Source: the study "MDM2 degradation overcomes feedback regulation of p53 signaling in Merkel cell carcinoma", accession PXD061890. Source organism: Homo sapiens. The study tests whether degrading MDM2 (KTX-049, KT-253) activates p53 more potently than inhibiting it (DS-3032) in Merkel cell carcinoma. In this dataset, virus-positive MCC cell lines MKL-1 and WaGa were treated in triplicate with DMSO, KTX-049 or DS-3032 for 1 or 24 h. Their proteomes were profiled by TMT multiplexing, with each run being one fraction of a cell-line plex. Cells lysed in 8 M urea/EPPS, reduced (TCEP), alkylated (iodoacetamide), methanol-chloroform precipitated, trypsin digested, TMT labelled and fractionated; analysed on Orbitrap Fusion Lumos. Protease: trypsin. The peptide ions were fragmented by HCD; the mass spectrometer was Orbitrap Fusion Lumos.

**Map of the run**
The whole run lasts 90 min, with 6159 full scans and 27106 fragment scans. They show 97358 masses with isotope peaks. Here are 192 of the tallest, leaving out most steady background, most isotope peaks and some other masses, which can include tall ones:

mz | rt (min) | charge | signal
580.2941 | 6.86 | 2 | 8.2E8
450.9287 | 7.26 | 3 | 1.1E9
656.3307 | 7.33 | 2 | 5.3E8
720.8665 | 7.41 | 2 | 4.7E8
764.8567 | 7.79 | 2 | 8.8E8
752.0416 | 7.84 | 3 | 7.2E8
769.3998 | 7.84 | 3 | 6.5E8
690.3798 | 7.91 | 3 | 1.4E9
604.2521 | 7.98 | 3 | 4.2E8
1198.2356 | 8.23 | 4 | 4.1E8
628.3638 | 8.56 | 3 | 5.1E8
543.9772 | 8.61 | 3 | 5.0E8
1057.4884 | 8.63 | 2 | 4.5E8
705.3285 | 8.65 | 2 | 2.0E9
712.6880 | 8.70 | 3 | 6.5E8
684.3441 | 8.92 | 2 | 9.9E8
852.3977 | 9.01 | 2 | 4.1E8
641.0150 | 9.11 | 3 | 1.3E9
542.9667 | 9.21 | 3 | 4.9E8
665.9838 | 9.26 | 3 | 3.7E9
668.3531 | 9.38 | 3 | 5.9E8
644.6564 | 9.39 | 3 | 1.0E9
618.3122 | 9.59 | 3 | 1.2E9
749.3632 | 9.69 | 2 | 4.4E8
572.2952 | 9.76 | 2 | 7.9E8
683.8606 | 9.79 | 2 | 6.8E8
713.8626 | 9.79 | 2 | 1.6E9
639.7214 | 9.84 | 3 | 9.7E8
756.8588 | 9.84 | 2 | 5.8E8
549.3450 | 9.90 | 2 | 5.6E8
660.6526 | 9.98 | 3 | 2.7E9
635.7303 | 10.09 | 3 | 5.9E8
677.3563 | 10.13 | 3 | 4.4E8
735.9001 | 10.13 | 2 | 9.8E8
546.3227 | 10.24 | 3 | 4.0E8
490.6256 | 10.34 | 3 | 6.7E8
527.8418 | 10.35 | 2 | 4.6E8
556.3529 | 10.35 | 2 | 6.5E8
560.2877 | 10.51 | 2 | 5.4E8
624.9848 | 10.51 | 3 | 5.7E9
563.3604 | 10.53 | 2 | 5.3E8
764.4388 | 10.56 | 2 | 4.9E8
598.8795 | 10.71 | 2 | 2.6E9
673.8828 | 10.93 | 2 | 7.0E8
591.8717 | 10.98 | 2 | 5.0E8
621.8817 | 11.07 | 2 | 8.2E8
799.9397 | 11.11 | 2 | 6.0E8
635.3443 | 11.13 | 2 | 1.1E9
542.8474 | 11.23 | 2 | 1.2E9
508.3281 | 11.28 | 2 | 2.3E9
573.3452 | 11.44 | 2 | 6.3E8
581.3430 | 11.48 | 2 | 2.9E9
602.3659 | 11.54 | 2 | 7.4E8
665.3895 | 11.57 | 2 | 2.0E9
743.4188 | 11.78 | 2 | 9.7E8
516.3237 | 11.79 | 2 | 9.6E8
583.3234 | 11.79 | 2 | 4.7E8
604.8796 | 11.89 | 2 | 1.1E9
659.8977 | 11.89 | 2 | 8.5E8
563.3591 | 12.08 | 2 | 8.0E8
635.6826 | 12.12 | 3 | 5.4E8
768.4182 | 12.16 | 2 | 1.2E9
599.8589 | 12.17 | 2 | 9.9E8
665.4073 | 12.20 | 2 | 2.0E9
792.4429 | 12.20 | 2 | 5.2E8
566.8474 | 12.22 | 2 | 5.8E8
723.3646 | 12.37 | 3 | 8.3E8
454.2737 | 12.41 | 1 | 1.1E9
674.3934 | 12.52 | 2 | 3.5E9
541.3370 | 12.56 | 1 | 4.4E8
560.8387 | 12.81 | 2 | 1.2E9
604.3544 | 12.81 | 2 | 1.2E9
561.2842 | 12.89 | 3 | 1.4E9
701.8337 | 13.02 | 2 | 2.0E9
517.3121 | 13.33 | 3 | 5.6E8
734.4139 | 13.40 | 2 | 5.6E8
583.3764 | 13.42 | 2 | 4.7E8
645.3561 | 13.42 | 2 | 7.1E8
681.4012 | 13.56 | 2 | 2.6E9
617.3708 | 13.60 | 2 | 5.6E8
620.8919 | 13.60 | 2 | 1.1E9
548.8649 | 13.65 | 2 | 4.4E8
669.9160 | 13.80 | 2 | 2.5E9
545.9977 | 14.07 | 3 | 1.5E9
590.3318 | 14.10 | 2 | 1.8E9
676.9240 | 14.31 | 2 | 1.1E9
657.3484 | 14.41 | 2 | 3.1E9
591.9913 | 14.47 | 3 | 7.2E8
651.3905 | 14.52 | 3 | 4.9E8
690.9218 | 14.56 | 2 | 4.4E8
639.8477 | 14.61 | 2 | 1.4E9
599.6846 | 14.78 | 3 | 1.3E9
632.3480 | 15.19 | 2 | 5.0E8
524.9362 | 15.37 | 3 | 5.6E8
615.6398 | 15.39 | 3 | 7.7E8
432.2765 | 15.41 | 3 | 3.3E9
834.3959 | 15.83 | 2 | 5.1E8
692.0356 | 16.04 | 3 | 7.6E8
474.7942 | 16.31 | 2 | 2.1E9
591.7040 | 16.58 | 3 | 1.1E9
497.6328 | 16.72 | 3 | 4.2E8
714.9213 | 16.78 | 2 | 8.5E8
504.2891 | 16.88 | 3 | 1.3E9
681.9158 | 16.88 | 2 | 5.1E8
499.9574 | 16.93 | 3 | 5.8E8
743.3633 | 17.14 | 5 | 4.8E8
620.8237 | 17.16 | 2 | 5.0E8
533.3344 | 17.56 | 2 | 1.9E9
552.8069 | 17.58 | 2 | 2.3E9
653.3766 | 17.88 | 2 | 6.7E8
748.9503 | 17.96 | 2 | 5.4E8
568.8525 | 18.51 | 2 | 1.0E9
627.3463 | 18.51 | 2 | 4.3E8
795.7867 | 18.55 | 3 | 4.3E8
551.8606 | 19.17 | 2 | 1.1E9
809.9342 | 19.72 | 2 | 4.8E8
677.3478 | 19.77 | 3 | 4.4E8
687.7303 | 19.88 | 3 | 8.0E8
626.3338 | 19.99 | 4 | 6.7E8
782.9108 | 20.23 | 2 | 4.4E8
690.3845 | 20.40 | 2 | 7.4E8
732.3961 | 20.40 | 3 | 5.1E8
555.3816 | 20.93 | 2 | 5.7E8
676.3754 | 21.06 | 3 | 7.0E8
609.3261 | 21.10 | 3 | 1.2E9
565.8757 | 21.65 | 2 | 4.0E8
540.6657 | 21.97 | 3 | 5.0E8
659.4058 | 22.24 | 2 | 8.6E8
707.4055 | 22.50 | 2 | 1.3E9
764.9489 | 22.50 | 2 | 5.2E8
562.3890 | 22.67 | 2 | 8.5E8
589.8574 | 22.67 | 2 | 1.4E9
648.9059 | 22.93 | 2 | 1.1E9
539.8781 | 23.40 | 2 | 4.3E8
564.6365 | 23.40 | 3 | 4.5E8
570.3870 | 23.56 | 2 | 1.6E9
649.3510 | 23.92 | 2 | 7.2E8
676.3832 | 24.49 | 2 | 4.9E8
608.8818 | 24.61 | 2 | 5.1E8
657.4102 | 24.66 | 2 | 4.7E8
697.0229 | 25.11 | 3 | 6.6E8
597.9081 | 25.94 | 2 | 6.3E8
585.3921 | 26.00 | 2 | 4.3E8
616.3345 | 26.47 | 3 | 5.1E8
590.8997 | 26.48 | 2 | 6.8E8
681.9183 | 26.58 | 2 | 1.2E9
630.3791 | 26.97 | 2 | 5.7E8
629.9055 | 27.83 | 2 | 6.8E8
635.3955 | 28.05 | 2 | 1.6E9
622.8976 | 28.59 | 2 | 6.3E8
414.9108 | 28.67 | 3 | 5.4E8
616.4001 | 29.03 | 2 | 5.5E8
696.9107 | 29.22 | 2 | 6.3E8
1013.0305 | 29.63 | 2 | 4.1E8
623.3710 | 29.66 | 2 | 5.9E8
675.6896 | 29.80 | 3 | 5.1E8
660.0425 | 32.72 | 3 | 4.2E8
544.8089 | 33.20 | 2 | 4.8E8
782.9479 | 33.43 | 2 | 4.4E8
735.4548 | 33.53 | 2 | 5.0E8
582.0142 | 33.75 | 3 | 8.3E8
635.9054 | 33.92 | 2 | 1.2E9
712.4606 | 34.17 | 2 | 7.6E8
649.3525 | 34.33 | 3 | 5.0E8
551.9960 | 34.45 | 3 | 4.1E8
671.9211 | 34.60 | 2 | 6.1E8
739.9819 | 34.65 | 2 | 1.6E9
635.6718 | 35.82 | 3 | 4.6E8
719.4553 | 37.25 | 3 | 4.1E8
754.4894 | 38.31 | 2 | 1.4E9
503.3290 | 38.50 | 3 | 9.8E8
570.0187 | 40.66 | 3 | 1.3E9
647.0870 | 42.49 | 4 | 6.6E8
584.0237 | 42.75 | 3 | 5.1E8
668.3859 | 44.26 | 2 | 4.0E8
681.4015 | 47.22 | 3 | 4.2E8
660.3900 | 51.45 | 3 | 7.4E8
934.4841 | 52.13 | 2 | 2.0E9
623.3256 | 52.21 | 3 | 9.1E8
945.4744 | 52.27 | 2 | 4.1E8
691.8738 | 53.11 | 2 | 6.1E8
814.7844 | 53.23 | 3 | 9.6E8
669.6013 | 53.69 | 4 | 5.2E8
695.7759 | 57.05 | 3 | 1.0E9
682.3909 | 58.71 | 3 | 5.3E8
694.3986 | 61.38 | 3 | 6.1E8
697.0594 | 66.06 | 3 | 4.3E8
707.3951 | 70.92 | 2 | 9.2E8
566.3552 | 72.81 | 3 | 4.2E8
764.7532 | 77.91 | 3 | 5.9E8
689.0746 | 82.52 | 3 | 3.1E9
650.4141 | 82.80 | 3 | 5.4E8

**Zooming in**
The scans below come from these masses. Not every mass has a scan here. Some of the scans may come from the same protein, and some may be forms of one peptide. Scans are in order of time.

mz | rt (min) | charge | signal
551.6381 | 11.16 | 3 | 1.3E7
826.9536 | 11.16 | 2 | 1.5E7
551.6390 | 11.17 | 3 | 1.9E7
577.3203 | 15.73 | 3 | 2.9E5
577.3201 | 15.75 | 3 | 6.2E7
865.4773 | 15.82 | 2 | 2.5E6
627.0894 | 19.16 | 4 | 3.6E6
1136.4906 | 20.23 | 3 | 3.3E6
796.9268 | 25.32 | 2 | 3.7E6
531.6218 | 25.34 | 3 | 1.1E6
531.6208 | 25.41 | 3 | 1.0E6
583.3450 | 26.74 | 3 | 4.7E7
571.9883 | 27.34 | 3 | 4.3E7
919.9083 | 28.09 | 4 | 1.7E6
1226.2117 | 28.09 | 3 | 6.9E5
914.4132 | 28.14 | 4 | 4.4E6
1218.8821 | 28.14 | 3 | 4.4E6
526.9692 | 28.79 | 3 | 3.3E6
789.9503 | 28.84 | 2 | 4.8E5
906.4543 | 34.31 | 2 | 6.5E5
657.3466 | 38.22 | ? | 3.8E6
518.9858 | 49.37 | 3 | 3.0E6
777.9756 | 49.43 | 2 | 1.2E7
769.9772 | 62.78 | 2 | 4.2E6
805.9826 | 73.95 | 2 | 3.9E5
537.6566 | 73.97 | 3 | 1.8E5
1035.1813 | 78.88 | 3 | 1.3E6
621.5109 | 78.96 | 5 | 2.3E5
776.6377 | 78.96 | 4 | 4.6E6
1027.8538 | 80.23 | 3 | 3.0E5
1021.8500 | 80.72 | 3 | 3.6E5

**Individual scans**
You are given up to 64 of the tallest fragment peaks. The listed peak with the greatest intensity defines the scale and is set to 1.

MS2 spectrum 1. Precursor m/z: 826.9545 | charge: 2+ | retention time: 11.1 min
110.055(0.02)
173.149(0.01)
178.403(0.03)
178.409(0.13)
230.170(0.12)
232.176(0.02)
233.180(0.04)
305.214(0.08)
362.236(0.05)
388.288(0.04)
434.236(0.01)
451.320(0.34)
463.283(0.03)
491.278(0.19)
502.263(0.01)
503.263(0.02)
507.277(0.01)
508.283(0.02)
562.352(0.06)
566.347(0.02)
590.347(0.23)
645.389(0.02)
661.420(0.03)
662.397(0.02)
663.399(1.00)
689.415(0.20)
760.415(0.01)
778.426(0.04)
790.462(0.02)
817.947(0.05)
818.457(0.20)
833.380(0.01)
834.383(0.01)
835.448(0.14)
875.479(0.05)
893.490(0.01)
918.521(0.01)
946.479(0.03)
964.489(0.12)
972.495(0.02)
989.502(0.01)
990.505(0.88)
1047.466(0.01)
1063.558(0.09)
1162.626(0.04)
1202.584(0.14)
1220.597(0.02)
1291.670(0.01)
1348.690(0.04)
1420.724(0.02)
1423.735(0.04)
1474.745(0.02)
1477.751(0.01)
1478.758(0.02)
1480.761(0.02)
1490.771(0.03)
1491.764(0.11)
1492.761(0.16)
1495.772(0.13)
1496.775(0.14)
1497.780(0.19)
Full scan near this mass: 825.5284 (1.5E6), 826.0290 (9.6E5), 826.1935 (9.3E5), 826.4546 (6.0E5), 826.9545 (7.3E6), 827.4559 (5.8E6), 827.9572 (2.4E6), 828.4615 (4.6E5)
Peptide candidates: {"[TMTpro]-GEVVEGDPDK[TMTpro]": "99%"}
Annotated peaks:
mz,ion
305.214,intact tag
362.236,b1
451.320,y1
463.283,a2
491.278,b2
562.352,a3
566.347,y2
590.347,b3
645.389,y3-18
661.420,a4
663.399,y3
689.415,b4
760.415,y4-18
778.426,y4
790.462,a5
817.947,parent-18(2+)
818.457,b5
835.448,y5
875.479,b6
946.479,y6-18
964.489,y6
972.495,b7-18
990.505,b7
1063.558,y7
1162.626,y8
1202.584,b9
1291.670,y9

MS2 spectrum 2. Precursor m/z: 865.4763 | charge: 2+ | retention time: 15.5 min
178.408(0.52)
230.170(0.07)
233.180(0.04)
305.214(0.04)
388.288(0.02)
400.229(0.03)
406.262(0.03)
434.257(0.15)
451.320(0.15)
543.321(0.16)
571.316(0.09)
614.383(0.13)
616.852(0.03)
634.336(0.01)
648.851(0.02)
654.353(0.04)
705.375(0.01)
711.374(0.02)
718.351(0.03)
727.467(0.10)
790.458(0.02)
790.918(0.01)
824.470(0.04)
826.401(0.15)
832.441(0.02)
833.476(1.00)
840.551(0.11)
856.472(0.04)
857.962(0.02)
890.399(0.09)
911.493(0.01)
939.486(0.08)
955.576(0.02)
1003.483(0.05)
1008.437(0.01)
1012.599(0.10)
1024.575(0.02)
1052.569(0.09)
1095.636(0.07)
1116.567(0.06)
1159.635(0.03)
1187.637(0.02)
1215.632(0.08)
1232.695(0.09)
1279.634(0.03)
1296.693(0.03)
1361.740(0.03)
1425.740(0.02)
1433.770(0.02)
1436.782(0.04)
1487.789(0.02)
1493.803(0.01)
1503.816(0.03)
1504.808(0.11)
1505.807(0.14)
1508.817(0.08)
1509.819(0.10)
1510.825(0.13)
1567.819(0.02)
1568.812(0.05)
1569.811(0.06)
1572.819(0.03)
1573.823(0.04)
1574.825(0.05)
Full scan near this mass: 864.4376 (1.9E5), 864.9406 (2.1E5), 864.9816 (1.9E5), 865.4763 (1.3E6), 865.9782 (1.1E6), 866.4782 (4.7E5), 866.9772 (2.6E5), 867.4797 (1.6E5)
Peptide candidates: {"[TMTpro]-EHM[Oxidation]GDILYK[TMTpro]": "99%"}
Annotated peaks:
mz,ion
305.214,intact tag
406.262,a1
434.257,b1
451.320,y1
543.321,a2
571.316,b2
614.383,y2
616.852,y8-64(2+)
648.851,y8(2+)
654.353,b3-64
711.374,b4-64
718.351,b3
727.467,y3
826.401,b5-64
833.476,parent-64(2+)
840.551,y4
856.472,parent-18(2+)
890.399,b5
939.486,b6-64
955.576,y5
1003.483,b6
1012.599,y6
1052.569,b7-64
1095.636,y7-64
1116.567,b7
1159.635,y7
1215.632,b8-64
1232.695,y8-64
1279.634,b8
1296.693,y8

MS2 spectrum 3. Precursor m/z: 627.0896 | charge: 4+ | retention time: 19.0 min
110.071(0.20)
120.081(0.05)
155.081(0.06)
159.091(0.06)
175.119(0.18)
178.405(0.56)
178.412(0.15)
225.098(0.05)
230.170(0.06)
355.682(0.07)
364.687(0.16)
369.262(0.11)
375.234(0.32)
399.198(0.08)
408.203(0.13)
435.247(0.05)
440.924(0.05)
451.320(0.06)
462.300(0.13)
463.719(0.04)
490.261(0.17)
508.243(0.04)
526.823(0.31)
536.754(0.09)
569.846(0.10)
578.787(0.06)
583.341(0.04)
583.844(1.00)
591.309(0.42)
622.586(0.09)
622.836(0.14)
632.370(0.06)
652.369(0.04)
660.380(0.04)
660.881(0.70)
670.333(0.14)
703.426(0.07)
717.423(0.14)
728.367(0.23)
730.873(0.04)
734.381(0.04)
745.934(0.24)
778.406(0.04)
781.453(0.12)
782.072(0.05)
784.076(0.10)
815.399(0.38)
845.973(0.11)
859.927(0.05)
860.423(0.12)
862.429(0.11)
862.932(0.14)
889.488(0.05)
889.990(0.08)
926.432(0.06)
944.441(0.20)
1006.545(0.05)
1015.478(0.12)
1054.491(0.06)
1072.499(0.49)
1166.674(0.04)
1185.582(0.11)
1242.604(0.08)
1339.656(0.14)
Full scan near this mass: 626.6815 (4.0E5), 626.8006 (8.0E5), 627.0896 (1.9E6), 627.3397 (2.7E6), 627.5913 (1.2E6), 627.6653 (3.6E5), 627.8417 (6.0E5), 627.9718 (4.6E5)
Peptide candidates: {"[TMTpro]-K[TMTpro]WENPGLGAESHTDSLR": "99%"}
Annotated peaks:
mz,ion
110.071,immonium H
155.081,internal-PG
159.091,immonium W
175.119,y1
225.098,internal-SH
355.682,y6-18(2+)
364.687,y6(2+)
369.262,b1(2+)
375.234,y3
399.198,y7-18(2+)
408.203,y7(2+)
462.300,b2(2+)
463.719,y8-18(2+)
490.261,y4
508.243,y9(2+)
526.823,b3(2+)
536.754,y10(2+)
583.844,b4(2+)
591.309,y5
622.586,parent-18(4+)
622.836,parent-17(4+)
632.370,b5(2+)
652.369,b6-17(2+)
660.881,b6(2+)
670.333,y13(2+)
717.423,b7(2+)
728.367,y6
745.934,b8(2+)
781.453,b9(2+)
815.399,y7
845.973,b10(2+)
889.488,b11(2+)
889.990,b11(2+) M+1
926.432,y8-18
944.441,y8
1015.478,y9
1054.491,y10-18
1072.499,y10
1166.674,b4
1185.582,y11
1242.604,y12
1339.656,y13

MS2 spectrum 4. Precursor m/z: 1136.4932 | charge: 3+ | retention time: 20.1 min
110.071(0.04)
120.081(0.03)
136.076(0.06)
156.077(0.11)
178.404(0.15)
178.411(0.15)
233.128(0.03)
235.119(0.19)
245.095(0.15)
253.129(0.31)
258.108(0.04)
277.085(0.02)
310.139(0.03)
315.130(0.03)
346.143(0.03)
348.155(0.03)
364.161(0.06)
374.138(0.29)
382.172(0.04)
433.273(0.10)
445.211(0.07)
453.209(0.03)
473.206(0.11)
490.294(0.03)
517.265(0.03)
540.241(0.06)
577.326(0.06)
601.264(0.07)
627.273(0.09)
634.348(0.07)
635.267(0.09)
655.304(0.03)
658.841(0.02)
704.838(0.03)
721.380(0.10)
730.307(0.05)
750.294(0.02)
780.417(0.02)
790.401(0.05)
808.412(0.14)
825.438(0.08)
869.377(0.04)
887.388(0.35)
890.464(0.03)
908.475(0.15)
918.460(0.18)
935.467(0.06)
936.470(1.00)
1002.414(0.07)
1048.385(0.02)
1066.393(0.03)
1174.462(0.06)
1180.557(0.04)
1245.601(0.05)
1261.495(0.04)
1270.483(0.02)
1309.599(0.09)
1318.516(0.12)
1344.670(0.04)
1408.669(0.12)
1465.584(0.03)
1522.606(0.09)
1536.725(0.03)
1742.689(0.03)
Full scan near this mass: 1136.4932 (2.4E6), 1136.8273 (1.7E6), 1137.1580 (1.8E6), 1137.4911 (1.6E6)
Peptide candidates: {"[TMTpro]-QGSGSSQPM[Oxidation]EVQEGYGFGSGDDPYSSAEPH": "98%"}
Annotated peaks:
mz,ion
110.071,immonium H
120.081,immonium F
136.076,immonium Y
156.077,y1
235.119,y2-18
245.095,internal-PM[Oxidation]
253.129,y2
258.108,internal-QE
277.085,internal-M[Oxidation]E
315.130,internal-QEG
348.155,internal-PYS
364.161,y3-18
374.138,internal-PM[Oxidation]E
382.172,y3
433.273,b1
453.209,y4
473.206,internal-PM[Oxidation]EV
490.294,b2
540.241,y5
577.326,b3
601.264,internal-PM[Oxidation]EVQ
627.273,y6
634.348,b4
635.267,internal-PYSSAE
721.380,b5
730.307,internal-PM[Oxidation]EVQE
780.417,a6
790.401,b6-18
808.412,b6
869.377,y8-18
887.388,y8
908.475,a7
918.460,b7-18
936.470,b7
1002.414,y9
1174.462,y11
1180.557,b9
1245.601,b10-64
1261.495,y12
1309.599,b10
1318.516,y13
1344.670,b11-64
1408.669,b11
1465.584,y14
1522.606,y15
1536.725,b12
1742.689,y17

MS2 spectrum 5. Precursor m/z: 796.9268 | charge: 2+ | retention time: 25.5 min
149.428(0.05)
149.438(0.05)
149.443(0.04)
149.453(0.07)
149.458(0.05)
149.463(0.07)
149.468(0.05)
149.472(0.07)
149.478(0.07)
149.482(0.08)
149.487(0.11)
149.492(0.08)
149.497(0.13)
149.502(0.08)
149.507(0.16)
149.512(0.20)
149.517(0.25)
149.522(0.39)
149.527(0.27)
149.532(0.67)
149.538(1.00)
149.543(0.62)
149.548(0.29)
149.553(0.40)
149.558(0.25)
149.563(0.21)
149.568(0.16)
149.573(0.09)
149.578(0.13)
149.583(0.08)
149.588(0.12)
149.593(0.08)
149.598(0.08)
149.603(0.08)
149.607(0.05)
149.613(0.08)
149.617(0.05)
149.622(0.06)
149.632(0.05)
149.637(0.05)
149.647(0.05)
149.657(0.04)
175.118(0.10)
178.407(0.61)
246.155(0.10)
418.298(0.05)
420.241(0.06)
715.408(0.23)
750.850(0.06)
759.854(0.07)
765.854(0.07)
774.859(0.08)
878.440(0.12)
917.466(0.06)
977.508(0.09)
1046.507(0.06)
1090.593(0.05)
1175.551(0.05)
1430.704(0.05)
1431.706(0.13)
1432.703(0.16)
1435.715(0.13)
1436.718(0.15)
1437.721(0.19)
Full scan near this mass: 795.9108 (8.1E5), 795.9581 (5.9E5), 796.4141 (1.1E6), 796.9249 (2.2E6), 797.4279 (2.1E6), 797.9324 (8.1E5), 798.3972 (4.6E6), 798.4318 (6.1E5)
Peptide candidates: {"[TMTpro]-LEESDVLQEAR": "90%"}
Annotated peaks:
mz,ion
175.118,y1
246.155,y2
418.298,b1
715.408,y6
878.440,b5
917.466,y8
977.508,b6
1046.507,y9
1090.593,b7
1175.551,y10

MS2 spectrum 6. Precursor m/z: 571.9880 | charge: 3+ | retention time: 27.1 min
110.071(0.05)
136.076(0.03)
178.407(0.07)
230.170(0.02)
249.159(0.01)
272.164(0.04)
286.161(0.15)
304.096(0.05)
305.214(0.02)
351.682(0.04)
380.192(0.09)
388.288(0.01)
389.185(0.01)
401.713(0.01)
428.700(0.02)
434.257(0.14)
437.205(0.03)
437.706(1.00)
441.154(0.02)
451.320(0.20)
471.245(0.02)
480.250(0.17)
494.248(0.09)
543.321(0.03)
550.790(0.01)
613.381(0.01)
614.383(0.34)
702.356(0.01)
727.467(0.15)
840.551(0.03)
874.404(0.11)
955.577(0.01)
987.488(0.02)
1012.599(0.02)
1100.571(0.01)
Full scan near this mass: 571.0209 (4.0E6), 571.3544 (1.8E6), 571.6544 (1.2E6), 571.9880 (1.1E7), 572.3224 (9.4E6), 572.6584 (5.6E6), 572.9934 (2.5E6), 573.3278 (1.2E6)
Compared with scan 2, the neutral mass is about 16.00 Da lighter. Shared peaks include scan 2's b1, y1, y2, y3, y4, y5 and y6. Moved by the same mass: scan 2's b3 to 702.356, b5 to 874.404, b6 to 987.488, b7 to 1100.571.
Peptide candidates: {"[TMTpro]-EHMGDILYK[TMTpro]": "99%"}
Annotated peaks:
mz,ion
110.071,immonium H
136.076,immonium Y
286.161,b2(2+)
304.096,internal-MGD
305.214,intact tag
351.682,b3(2+)
380.192,b4(2+)
428.700,b5-18(2+)
434.257,b1
437.706,b5(2+)
441.154,internal-HMGD
451.320,y1
494.248,b6(2+)
543.321,a2
550.790,b7(2+)
614.383,y2
702.356,b3
727.467,y3
840.551,y4
874.404,b5
955.577,y5
987.488,b6
1012.599,y6
1100.571,b7

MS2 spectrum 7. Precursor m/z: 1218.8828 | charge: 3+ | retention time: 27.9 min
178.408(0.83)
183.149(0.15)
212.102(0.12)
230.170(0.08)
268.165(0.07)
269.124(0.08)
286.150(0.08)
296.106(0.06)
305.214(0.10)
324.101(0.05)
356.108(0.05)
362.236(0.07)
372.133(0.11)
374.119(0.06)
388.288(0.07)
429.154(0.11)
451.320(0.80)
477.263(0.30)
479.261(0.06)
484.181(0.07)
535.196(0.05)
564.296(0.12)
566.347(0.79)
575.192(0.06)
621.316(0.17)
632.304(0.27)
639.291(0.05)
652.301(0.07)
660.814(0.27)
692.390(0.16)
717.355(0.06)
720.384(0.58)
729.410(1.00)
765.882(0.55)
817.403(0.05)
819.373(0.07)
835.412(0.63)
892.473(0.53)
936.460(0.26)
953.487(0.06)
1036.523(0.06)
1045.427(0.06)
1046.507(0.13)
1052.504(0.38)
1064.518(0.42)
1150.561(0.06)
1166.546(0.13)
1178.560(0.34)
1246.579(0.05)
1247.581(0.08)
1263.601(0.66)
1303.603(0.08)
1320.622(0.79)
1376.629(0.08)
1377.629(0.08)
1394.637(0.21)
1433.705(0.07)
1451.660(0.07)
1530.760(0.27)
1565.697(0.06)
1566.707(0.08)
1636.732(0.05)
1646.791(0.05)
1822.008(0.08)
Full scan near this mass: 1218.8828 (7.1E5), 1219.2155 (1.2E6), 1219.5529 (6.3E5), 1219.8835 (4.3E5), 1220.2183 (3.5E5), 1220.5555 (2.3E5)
Peptide candidates: {"[TMTpro]-GDSGVDTQNSEGNADEEDPLGPNC[Carbamidomethyl]YYDK[TMTpro]": "99%"}
Annotated peaks:
mz,ion
212.102,internal-PN
268.165,internal-PLG
269.124,internal-GPN
296.106,internal-C[Carbamidomethyl]Y-28
305.214,intact tag
324.101,internal-C[Carbamidomethyl]Y
356.108,internal-DEE-18
362.236,b1
372.133,internal-PNC[Carbamidomethyl]
374.119,internal-DEE
429.154,internal-GPNC[Carbamidomethyl]
451.320,y1
477.263,b2
479.261,internal-PLGPN
535.196,internal-PNC[Carbamidomethyl]Y
564.296,b3
566.347,y2
621.316,b4
632.304,y7(2+)
639.291,internal-PLGPNC[Carbamidomethyl]
652.301,y8-17(2+)
660.814,y8(2+)
692.390,a5
717.355,y9(2+)
720.384,b5
729.410,y3
765.882,y10(2+)
817.403,b6-18
835.412,b6
892.473,y4
936.460,b7
1036.523,a8
1046.507,b8-18
1052.504,y5
1064.518,b8
1150.561,a9
1166.546,y6
1178.560,b9
1246.579,y7-17
1247.581,b10-18
1263.601,y7
1303.603,y8-17
1320.622,y8
1376.629,b11-18
1377.629,b11-18 M+1
1394.637,b11
1433.705,y9
1451.660,b12
1530.760,y10
1565.697,b13
1566.707,b13 M+1
1636.732,b14

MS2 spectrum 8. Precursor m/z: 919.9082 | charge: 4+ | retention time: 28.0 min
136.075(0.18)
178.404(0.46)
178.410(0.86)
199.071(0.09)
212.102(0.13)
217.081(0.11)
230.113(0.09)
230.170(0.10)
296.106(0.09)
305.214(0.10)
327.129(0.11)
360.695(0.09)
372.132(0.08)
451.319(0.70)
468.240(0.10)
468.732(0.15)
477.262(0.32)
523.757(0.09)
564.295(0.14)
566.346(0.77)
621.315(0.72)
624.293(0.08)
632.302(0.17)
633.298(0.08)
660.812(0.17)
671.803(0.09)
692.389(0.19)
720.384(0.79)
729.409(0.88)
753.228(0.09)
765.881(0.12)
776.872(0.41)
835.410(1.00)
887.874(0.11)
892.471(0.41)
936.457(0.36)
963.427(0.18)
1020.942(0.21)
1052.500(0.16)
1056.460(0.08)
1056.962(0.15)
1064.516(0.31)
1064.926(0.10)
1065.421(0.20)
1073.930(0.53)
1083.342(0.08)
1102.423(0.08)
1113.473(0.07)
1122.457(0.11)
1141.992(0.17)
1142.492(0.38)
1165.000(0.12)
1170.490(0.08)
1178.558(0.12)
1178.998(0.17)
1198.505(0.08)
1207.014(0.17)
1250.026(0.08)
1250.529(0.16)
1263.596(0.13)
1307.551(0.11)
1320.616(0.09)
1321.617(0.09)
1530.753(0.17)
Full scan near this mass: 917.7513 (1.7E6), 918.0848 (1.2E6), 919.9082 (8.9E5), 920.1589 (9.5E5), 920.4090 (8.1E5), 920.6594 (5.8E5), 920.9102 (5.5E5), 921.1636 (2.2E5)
Against scan 7, this peptide measures about 21.98 Da heavier. Shared peaks include scan 7's y4, y5, y7, y7(2+), y8, y8(2+), y10 and y10(2+).
Peptide candidates: {"[TMTpro]-GDSGVDTQNSEGNADEEDPLGPNC[Carbamidomethyl]YYDK[TMTpro] and a sodium ion in place of a proton (+21.982 Da), position not fixed by the fragments": "90%"}
Annotated peaks:
mz,ion
136.075,immonium Y
199.071,internal-DT-18
212.102,internal-PN
217.081,internal-DT
230.113,internal-TQ
305.214,intact tag
372.132,internal-PNC[Carbamidomethyl]
451.319,y1
477.262,b2
564.295,b3
566.346,y2
621.315,b4
632.302,y7(2+)
660.812,y8(2+)
692.389,a5
720.384,b5
729.409,y3
765.881,y10(2+)
835.410,b6
892.471,y4
936.457,b7
963.427,y13(2+)
1020.942,y14(2+)
1052.500,y5
1056.460,y15(2+)
1056.962,y15(2+) M+1
1064.516,b8
1113.473,y16(2+)
1141.992,y17(2+)
1142.492,y17(2+) M+1
1178.558,b9
1250.026,y19(2+)
1250.529,y19(2+) M+1
1263.596,y7
1320.616,y8
1321.617,y8 M+1
1530.753,y10

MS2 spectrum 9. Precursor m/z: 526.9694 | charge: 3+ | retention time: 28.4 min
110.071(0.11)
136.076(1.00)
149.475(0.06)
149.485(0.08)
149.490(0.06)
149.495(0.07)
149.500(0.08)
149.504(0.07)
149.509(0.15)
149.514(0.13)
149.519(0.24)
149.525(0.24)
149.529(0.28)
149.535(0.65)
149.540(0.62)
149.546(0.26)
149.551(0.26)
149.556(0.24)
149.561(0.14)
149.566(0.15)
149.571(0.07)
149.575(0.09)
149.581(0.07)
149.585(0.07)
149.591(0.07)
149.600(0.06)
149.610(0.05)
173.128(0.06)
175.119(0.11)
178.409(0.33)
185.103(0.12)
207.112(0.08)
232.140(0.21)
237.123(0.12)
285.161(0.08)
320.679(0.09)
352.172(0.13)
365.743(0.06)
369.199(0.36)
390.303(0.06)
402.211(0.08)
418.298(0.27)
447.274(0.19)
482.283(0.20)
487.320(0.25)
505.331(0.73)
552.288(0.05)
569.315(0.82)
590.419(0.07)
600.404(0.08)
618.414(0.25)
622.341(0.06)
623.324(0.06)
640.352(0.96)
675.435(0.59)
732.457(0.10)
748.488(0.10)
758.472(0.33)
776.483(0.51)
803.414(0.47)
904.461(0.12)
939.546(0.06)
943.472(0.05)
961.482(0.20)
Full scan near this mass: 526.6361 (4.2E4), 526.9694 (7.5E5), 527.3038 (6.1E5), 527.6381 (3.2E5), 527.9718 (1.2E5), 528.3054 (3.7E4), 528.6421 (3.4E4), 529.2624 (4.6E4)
Peptide candidates: {"[TMTpro]-LSLGTYASLHGR": "99%"}
Annotated peaks:
mz,ion
110.071,immonium H
136.076,immonium Y
175.119,y1
185.103,y3(2+)
232.140,y2
285.161,y5(2+)
320.679,y6(2+)
352.172,y3-17
369.199,y3
390.303,a1
402.211,y7(2+)
418.298,b1
482.283,y4
487.320,b2-18
505.331,b2
552.288,y5-17
569.315,y5
590.419,a3
600.404,b3-18
618.414,b3
622.341,y6-18
623.324,y6-17
640.352,y6
675.435,b4
748.488,a5
758.472,b5-18
776.483,b5
803.414,y7
904.461,y8
939.546,b6
943.472,y9-18
961.482,y9

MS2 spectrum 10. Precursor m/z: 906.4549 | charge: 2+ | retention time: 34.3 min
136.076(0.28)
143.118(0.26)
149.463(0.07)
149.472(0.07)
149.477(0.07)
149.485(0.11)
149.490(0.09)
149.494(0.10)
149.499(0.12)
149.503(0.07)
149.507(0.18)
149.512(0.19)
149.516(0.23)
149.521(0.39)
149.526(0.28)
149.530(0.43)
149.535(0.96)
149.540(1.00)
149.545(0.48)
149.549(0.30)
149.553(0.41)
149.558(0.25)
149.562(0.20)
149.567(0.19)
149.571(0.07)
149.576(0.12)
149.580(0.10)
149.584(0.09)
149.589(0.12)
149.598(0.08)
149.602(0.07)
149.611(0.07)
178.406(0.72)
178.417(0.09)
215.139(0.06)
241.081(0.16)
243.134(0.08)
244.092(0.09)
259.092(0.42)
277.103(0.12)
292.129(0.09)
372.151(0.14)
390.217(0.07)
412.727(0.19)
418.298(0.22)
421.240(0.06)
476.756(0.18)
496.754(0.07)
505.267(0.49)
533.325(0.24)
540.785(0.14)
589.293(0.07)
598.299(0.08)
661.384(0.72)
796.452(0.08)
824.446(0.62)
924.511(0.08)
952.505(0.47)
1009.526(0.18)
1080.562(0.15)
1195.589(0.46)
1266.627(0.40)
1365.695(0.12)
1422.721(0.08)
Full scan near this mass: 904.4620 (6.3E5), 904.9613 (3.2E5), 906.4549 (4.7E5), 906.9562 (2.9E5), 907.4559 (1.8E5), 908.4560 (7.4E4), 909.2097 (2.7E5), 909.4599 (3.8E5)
Peptide candidates: {"[TMTpro]-IDQYQGADAVGLEE": "99%"}
Annotated peaks:
mz,ion
136.076,immonium Y
244.092,internal-GAD
259.092,y2-18
277.103,y2
372.151,internal-QGAD
418.298,b1
533.325,b2
661.384,b3
796.452,a4
824.446,b4
924.511,a5
952.505,b5
1009.526,b6
1080.562,b7
1195.589,b8
1266.627,b9
1365.695,b10
1422.721,b11

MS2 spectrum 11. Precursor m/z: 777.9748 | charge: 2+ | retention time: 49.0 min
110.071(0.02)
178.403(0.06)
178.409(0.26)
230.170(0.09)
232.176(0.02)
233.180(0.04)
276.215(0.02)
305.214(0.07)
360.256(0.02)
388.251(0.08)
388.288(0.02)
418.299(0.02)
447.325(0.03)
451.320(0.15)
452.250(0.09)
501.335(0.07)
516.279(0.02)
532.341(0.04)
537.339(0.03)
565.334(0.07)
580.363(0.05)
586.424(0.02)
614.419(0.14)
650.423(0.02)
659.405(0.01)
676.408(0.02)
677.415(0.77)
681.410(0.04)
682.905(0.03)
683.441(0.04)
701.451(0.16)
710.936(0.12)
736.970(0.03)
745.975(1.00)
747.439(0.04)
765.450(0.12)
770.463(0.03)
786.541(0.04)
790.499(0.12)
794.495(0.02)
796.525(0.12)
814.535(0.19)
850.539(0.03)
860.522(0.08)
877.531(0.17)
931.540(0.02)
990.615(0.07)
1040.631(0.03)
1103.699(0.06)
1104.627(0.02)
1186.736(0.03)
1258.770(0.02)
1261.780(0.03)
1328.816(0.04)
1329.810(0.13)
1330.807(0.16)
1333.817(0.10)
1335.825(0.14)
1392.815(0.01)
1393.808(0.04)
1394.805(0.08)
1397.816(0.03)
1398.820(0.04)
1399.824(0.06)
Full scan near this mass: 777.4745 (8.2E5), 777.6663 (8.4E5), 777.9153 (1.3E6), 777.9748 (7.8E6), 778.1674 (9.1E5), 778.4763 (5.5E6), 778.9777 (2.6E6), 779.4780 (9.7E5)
Peptide candidates: {"[TMTpro]-M[Oxidation]LLSLPEK[TMTpro]": "99%"}
Annotated peaks:
mz,ion
305.214,intact tag
451.320,y1
452.250,b1
501.335,b2-64
537.339,a2
565.334,b2
580.363,y2
614.419,b3-64
650.423,a3
659.405,y3-18
677.415,y3
701.451,b4-64
745.975,parent-64(2+)
747.439,b4-18
765.450,b4
790.499,y4
814.535,b5-64
860.522,b5-18
877.531,y5
990.615,y6
1040.631,b7-64
1103.699,y7
1104.627,b7

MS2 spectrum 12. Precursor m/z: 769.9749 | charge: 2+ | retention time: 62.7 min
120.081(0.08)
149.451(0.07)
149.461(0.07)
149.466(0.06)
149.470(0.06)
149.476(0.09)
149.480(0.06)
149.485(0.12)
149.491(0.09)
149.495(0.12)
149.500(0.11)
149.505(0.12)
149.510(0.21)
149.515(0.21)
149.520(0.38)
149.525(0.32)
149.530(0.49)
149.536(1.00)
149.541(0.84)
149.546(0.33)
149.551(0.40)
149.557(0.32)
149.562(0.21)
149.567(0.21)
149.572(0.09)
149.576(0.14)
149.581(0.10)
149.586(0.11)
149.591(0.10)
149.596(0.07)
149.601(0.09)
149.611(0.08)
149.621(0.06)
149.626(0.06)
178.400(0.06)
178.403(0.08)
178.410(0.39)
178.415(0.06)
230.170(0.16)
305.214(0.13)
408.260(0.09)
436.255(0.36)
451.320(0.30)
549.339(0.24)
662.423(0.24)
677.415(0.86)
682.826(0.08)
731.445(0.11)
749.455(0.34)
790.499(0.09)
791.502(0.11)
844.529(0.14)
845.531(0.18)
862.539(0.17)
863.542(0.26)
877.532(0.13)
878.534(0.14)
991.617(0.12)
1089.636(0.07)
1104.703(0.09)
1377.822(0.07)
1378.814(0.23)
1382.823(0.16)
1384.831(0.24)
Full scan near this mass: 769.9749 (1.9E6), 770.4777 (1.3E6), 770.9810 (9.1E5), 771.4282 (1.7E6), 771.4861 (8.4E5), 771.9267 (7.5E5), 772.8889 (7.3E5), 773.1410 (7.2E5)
Compared with scan 11, this peptide measures about 16.00 Da lighter. Shared peaks include that scan's y1, y3, y4 and y5. Shifted by that mass: that scan's b1 to 436.255, b2 to 549.339, b4 to 749.455.
Peptide candidates: {"[TMTpro]-MLLSLPEK[TMTpro]": "99%"}
Annotated peaks:
mz,ion
305.214,intact tag
408.260,a1
436.255,b1
451.320,y1
549.339,b2
662.423,b3
677.415,y3
731.445,b4-18
749.455,b4
790.499,y4
844.529,b5-18
862.539,b5
877.532,y5
878.534,y5 M+1

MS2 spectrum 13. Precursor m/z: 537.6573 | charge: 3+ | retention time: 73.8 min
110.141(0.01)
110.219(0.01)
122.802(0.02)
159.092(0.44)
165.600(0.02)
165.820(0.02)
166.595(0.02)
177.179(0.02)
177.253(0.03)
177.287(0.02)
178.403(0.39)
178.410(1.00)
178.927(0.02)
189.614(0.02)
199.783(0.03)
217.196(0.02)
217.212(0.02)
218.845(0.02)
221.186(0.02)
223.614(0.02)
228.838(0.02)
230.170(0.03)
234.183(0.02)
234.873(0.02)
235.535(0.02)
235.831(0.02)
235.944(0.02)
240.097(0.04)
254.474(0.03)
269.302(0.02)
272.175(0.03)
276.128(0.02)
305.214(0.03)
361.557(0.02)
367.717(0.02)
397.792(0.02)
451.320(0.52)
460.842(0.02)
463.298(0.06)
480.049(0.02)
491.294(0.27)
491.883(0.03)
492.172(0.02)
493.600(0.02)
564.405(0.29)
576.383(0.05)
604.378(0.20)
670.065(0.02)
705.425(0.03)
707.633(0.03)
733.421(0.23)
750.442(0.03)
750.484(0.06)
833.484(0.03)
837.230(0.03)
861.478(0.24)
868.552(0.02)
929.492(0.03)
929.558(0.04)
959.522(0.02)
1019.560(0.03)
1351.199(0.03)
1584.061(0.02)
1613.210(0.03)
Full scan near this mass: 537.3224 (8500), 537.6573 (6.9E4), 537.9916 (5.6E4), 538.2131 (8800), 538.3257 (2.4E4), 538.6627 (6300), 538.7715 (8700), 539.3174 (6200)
Peptide candidates: {"[TMTpro]-WIEQWIK[TMTpro]": "98%"}
Annotated peaks:
mz,ion
159.092,immonium W
305.214,intact tag
451.320,y1
463.298,a1
491.294,b1
564.405,y2
576.383,a2
604.378,b2
705.425,a3
733.421,b3
750.484,y3
833.484,a4
861.478,b4

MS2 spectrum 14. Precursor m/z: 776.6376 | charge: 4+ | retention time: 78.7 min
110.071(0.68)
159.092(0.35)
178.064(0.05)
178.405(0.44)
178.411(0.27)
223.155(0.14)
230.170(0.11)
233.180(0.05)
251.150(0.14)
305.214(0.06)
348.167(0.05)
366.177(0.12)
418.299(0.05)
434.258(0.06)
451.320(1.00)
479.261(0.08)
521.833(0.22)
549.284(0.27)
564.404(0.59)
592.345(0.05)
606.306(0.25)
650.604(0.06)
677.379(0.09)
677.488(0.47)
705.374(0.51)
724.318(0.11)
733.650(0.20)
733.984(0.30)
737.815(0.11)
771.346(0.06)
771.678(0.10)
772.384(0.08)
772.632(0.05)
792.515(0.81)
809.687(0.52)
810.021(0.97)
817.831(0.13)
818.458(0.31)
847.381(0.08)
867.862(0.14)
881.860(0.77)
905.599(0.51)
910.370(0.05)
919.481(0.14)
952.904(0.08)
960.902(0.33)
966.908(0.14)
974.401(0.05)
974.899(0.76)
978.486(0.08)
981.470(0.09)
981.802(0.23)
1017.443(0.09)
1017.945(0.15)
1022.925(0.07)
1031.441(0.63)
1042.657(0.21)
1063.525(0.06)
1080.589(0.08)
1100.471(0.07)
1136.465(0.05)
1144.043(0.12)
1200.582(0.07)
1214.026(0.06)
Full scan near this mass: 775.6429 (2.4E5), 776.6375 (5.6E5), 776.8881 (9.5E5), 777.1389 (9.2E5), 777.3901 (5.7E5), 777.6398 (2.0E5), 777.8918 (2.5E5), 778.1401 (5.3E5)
Peptide candidates: {"[TMTpro]-EDGVLC[Carbamidomethyl]C[Carbamidomethyl]QGEC[Carbamidomethyl]QWLHLDLIK[TMTpro], carrying a sodium ion in place of a proton (+21.982 Da) at an undetermined site": "90%"}
Annotated peaks:
mz,ion
110.071,immonium H
159.092,immonium W
223.155,internal-LH-28
251.150,internal-LH
305.214,intact tag
366.177,internal-HLD
434.258,b1
451.320,y1
479.261,internal-LHLD
521.833,y6(2+)
549.284,b2
564.404,y2
606.306,b3
677.379,a4
677.488,y3
705.374,b4
772.384,parent-17(4+)
772.632,parent-17(4+) M+1
792.515,y4
818.458,b5
905.599,y5
919.481,y12(2+)
978.486,b6
1042.657,y6
1063.525,y14(2+)
1214.026,b17(2+)

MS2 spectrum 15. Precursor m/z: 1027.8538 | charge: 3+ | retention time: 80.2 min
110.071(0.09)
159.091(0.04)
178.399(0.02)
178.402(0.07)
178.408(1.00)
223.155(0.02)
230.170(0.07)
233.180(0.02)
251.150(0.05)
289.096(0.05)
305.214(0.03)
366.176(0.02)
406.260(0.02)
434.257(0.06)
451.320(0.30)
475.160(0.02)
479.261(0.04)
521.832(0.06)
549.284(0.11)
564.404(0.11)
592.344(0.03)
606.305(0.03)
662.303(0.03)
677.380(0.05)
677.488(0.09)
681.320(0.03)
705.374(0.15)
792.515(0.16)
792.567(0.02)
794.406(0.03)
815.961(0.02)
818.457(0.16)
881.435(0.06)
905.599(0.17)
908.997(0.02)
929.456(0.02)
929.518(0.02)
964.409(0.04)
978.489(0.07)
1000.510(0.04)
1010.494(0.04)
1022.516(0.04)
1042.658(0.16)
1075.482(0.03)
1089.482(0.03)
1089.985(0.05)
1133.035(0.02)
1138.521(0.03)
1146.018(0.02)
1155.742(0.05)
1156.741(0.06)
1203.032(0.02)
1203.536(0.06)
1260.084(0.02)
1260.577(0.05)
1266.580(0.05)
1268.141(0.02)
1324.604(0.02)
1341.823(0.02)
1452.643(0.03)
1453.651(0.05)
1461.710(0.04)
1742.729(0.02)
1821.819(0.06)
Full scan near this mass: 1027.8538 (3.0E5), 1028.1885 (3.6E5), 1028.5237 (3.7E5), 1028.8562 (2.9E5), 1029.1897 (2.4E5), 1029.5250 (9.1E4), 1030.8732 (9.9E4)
Relative to scan 14, this peptide measures about 21.98 Da lighter. Shared peaks include that scan's b6, y1, y2, y3, y4, y5, y6 and y6(2+). Shifted by that mass, divided by the ion's charge: scan 14's b17(2+) to 1203.032.
Peptide candidates: {"[TMTpro]-EDGVLC[Carbamidomethyl]C[Carbamidomethyl]QGEC[Carbamidomethyl]QWLHLDLIK[TMTpro]": "99%"}
Annotated peaks:
mz,ion
110.071,immonium H
159.091,immonium W
223.155,internal-LH-28
251.150,internal-LH
289.096,internal-C[Carbamidomethyl]Q
305.214,intact tag
366.176,internal-HLD
406.260,a1
434.257,b1
451.320,y1
475.160,internal-C[Carbamidomethyl]QGE
479.261,internal-LHLD
521.832,y6(2+)
549.284,b2
564.404,y2
606.305,b3
677.380,a4
677.488,y3
705.374,b4
792.515,y4
818.457,b5
905.599,y5
978.489,b6
1042.658,y6
1138.521,b7
1155.742,y7
1156.741,y7 M+1
1203.032,b17(2+)
1203.536,b17(2+) M+1
1266.580,b8
1341.823,y8
1452.643,b10

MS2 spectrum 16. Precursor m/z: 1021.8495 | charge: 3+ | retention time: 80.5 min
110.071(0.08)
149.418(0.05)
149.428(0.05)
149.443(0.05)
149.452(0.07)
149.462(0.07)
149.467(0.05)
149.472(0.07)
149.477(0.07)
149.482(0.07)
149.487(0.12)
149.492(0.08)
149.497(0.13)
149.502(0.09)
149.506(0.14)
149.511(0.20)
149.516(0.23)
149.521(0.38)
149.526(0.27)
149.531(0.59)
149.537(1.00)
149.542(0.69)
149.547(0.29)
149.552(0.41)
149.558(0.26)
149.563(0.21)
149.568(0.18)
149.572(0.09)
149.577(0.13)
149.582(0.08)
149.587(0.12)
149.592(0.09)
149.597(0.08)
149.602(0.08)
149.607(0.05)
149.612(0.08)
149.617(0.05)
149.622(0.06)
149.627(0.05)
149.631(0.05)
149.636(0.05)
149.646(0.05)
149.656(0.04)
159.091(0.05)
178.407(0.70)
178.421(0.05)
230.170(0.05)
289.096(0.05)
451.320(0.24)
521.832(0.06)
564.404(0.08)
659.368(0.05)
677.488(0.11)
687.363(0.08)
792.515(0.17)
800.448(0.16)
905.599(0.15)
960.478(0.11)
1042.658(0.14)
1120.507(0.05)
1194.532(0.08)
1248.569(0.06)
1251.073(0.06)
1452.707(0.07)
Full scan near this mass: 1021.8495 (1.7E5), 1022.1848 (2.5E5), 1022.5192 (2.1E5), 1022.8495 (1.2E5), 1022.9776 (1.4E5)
Compared with scan 15, this peptide measures about 18.01 Da lighter. Recurring here: that scan's y1, y2, y3, y4, y5, y6 and y6(2+). Shifted by that mass: scan 15's b4 to 687.363, b5 to 800.448, b6 to 960.478, b7 to 1120.507, b8 to 1248.569.
Peptide candidates: {"[TMTpro]-ED[Dehydrated]GVLC[Carbamidomethyl]C[Carbamidomethyl]QGEC[Carbamidomethyl]QWLHLDLIK[TMTpro]": "55%", "[TMTpro]-E[Dehydrated]DGVLC[Carbamidomethyl]C[Carbamidomethyl]QGEC[Carbamidomethyl]QWLHLDLIK[TMTpro]": "35%"}
The site of the modification is ambiguous.
Annotated peaks for the first candidate:
mz,ion
110.071,immonium H
159.091,immonium W
451.320,y1
521.832,y6(2+)
564.404,y2
659.368,a4
677.488,y3
687.363,b4
792.515,y4
800.448,b5
905.599,y5
960.478,b6
1042.658,y6
1120.507,b7
1248.569,b8

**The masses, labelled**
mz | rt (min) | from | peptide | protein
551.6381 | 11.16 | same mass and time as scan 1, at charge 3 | [TMTpro]-GEVVEGDPDK[TMTpro] | TIMM44
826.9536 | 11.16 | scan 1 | [TMTpro]-GEVVEGDPDK[TMTpro] | TIMM44
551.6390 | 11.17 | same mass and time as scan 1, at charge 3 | [TMTpro]-GEVVEGDPDK[TMTpro] | TIMM44
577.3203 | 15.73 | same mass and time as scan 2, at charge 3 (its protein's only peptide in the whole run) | [TMTpro]-EHM[Oxidation]GDILYK[TMTpro] | ATP6V1A (rests on one peptide)
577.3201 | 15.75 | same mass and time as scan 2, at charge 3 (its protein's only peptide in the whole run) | [TMTpro]-EHM[Oxidation]GDILYK[TMTpro] | ATP6V1A (rests on one peptide)
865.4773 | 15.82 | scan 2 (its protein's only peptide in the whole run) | [TMTpro]-EHM[Oxidation]GDILYK[TMTpro] | ATP6V1A (rests on one peptide)
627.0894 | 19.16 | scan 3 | [TMTpro]-K[TMTpro]WENPGLGAESHTDSLR | LIMA1
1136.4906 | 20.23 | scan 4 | [TMTpro]-QGSGSSQPM[Oxidation]EVQEGYGFGSGDDPYSSAEPH | TRIM28
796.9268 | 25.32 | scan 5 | [TMTpro]-LEESDVLQEAR | TIMM44
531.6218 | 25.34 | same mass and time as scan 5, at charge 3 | [TMTpro]-LEESDVLQEAR | TIMM44
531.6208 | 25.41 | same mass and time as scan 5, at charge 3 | [TMTpro]-LEESDVLQEAR | TIMM44
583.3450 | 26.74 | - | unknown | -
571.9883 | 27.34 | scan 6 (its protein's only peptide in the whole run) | [TMTpro]-EHMGDILYK[TMTpro] | ATP6V1A (rests on one peptide)
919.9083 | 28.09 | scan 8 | [TMTpro]-GDSGVDTQNSEGNADEEDPLGPNC[Carbamidomethyl]YYDK[TMTpro] with a sodium ion in place of a proton (+21.982 Da); the site is not settled | LSM14A
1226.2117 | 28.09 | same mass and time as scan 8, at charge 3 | [TMTpro]-GDSGVDTQNSEGNADEEDPLGPNC[Carbamidomethyl]YYDK[TMTpro] and a sodium ion in place of a proton (+21.982 Da), position not fixed by the fragments | LSM14A
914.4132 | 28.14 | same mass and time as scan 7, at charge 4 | [TMTpro]-GDSGVDTQNSEGNADEEDPLGPNC[Carbamidomethyl]YYDK[TMTpro] | LSM14A
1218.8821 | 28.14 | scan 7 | [TMTpro]-GDSGVDTQNSEGNADEEDPLGPNC[Carbamidomethyl]YYDK[TMTpro] | LSM14A
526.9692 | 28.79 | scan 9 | [TMTpro]-LSLGTYASLHGR | LIMA1
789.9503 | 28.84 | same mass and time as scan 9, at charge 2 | [TMTpro]-LSLGTYASLHGR | LIMA1
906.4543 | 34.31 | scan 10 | [TMTpro]-IDQYQGADAVGLEE | TXNL1
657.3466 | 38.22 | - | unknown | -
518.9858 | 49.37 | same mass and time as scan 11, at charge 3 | [TMTpro]-M[Oxidation]LLSLPEK[TMTpro] | CCAR2
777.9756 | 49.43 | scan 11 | [TMTpro]-M[Oxidation]LLSLPEK[TMTpro] | CCAR2
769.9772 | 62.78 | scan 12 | [TMTpro]-MLLSLPEK[TMTpro] | CCAR2
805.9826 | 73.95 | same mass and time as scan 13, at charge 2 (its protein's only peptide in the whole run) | [TMTpro]-WIEQWIK[TMTpro] | AK6 (rests on one peptide)
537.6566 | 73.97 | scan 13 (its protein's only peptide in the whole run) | [TMTpro]-WIEQWIK[TMTpro] | AK6 (rests on one peptide)
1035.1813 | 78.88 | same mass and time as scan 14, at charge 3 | [TMTpro]-EDGVLC[Carbamidomethyl]C[Carbamidomethyl]QGEC[Carbamidomethyl]QWLHLDLIK[TMTpro] and a sodium ion in place of a proton (+21.982 Da), position not fixed by the fragments | SRM
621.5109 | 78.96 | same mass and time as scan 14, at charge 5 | [TMTpro]-EDGVLC[Carbamidomethyl]C[Carbamidomethyl]QGEC[Carbamidomethyl]QWLHLDLIK[TMTpro] with a sodium ion in place of a proton (+21.982 Da) (unlocalised) | SRM
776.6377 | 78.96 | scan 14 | [TMTpro]-EDGVLC[Carbamidomethyl]C[Carbamidomethyl]QGEC[Carbamidomethyl]QWLHLDLIK[TMTpro], carrying a sodium ion in place of a proton (+21.982 Da) at an undetermined site | SRM
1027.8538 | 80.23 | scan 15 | [TMTpro]-EDGVLC[Carbamidomethyl]C[Carbamidomethyl]QGEC[Carbamidomethyl]QWLHLDLIK[TMTpro] | SRM
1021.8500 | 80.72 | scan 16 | [TMTpro]-ED[Dehydrated]GVLC[Carbamidomethyl]C[Carbamidomethyl]QGEC[Carbamidomethyl]QWLHLDLIK[TMTpro] (site uncertain) | SRM

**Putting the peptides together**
- Scans 1 and 5: 2 peptides of Mitochondrial import inner membrane translocase subunit TIM44 (TIMM44, O43615). These scans cover residues 91-101 and 406-415 of its 452 residues.
- Scans 3 and 9: 2 peptides of LIM domain and actin-binding protein 1 (LIMA1, Q9UHB6). These scans cover residues 75-91 and 424-435 of its 759 residues.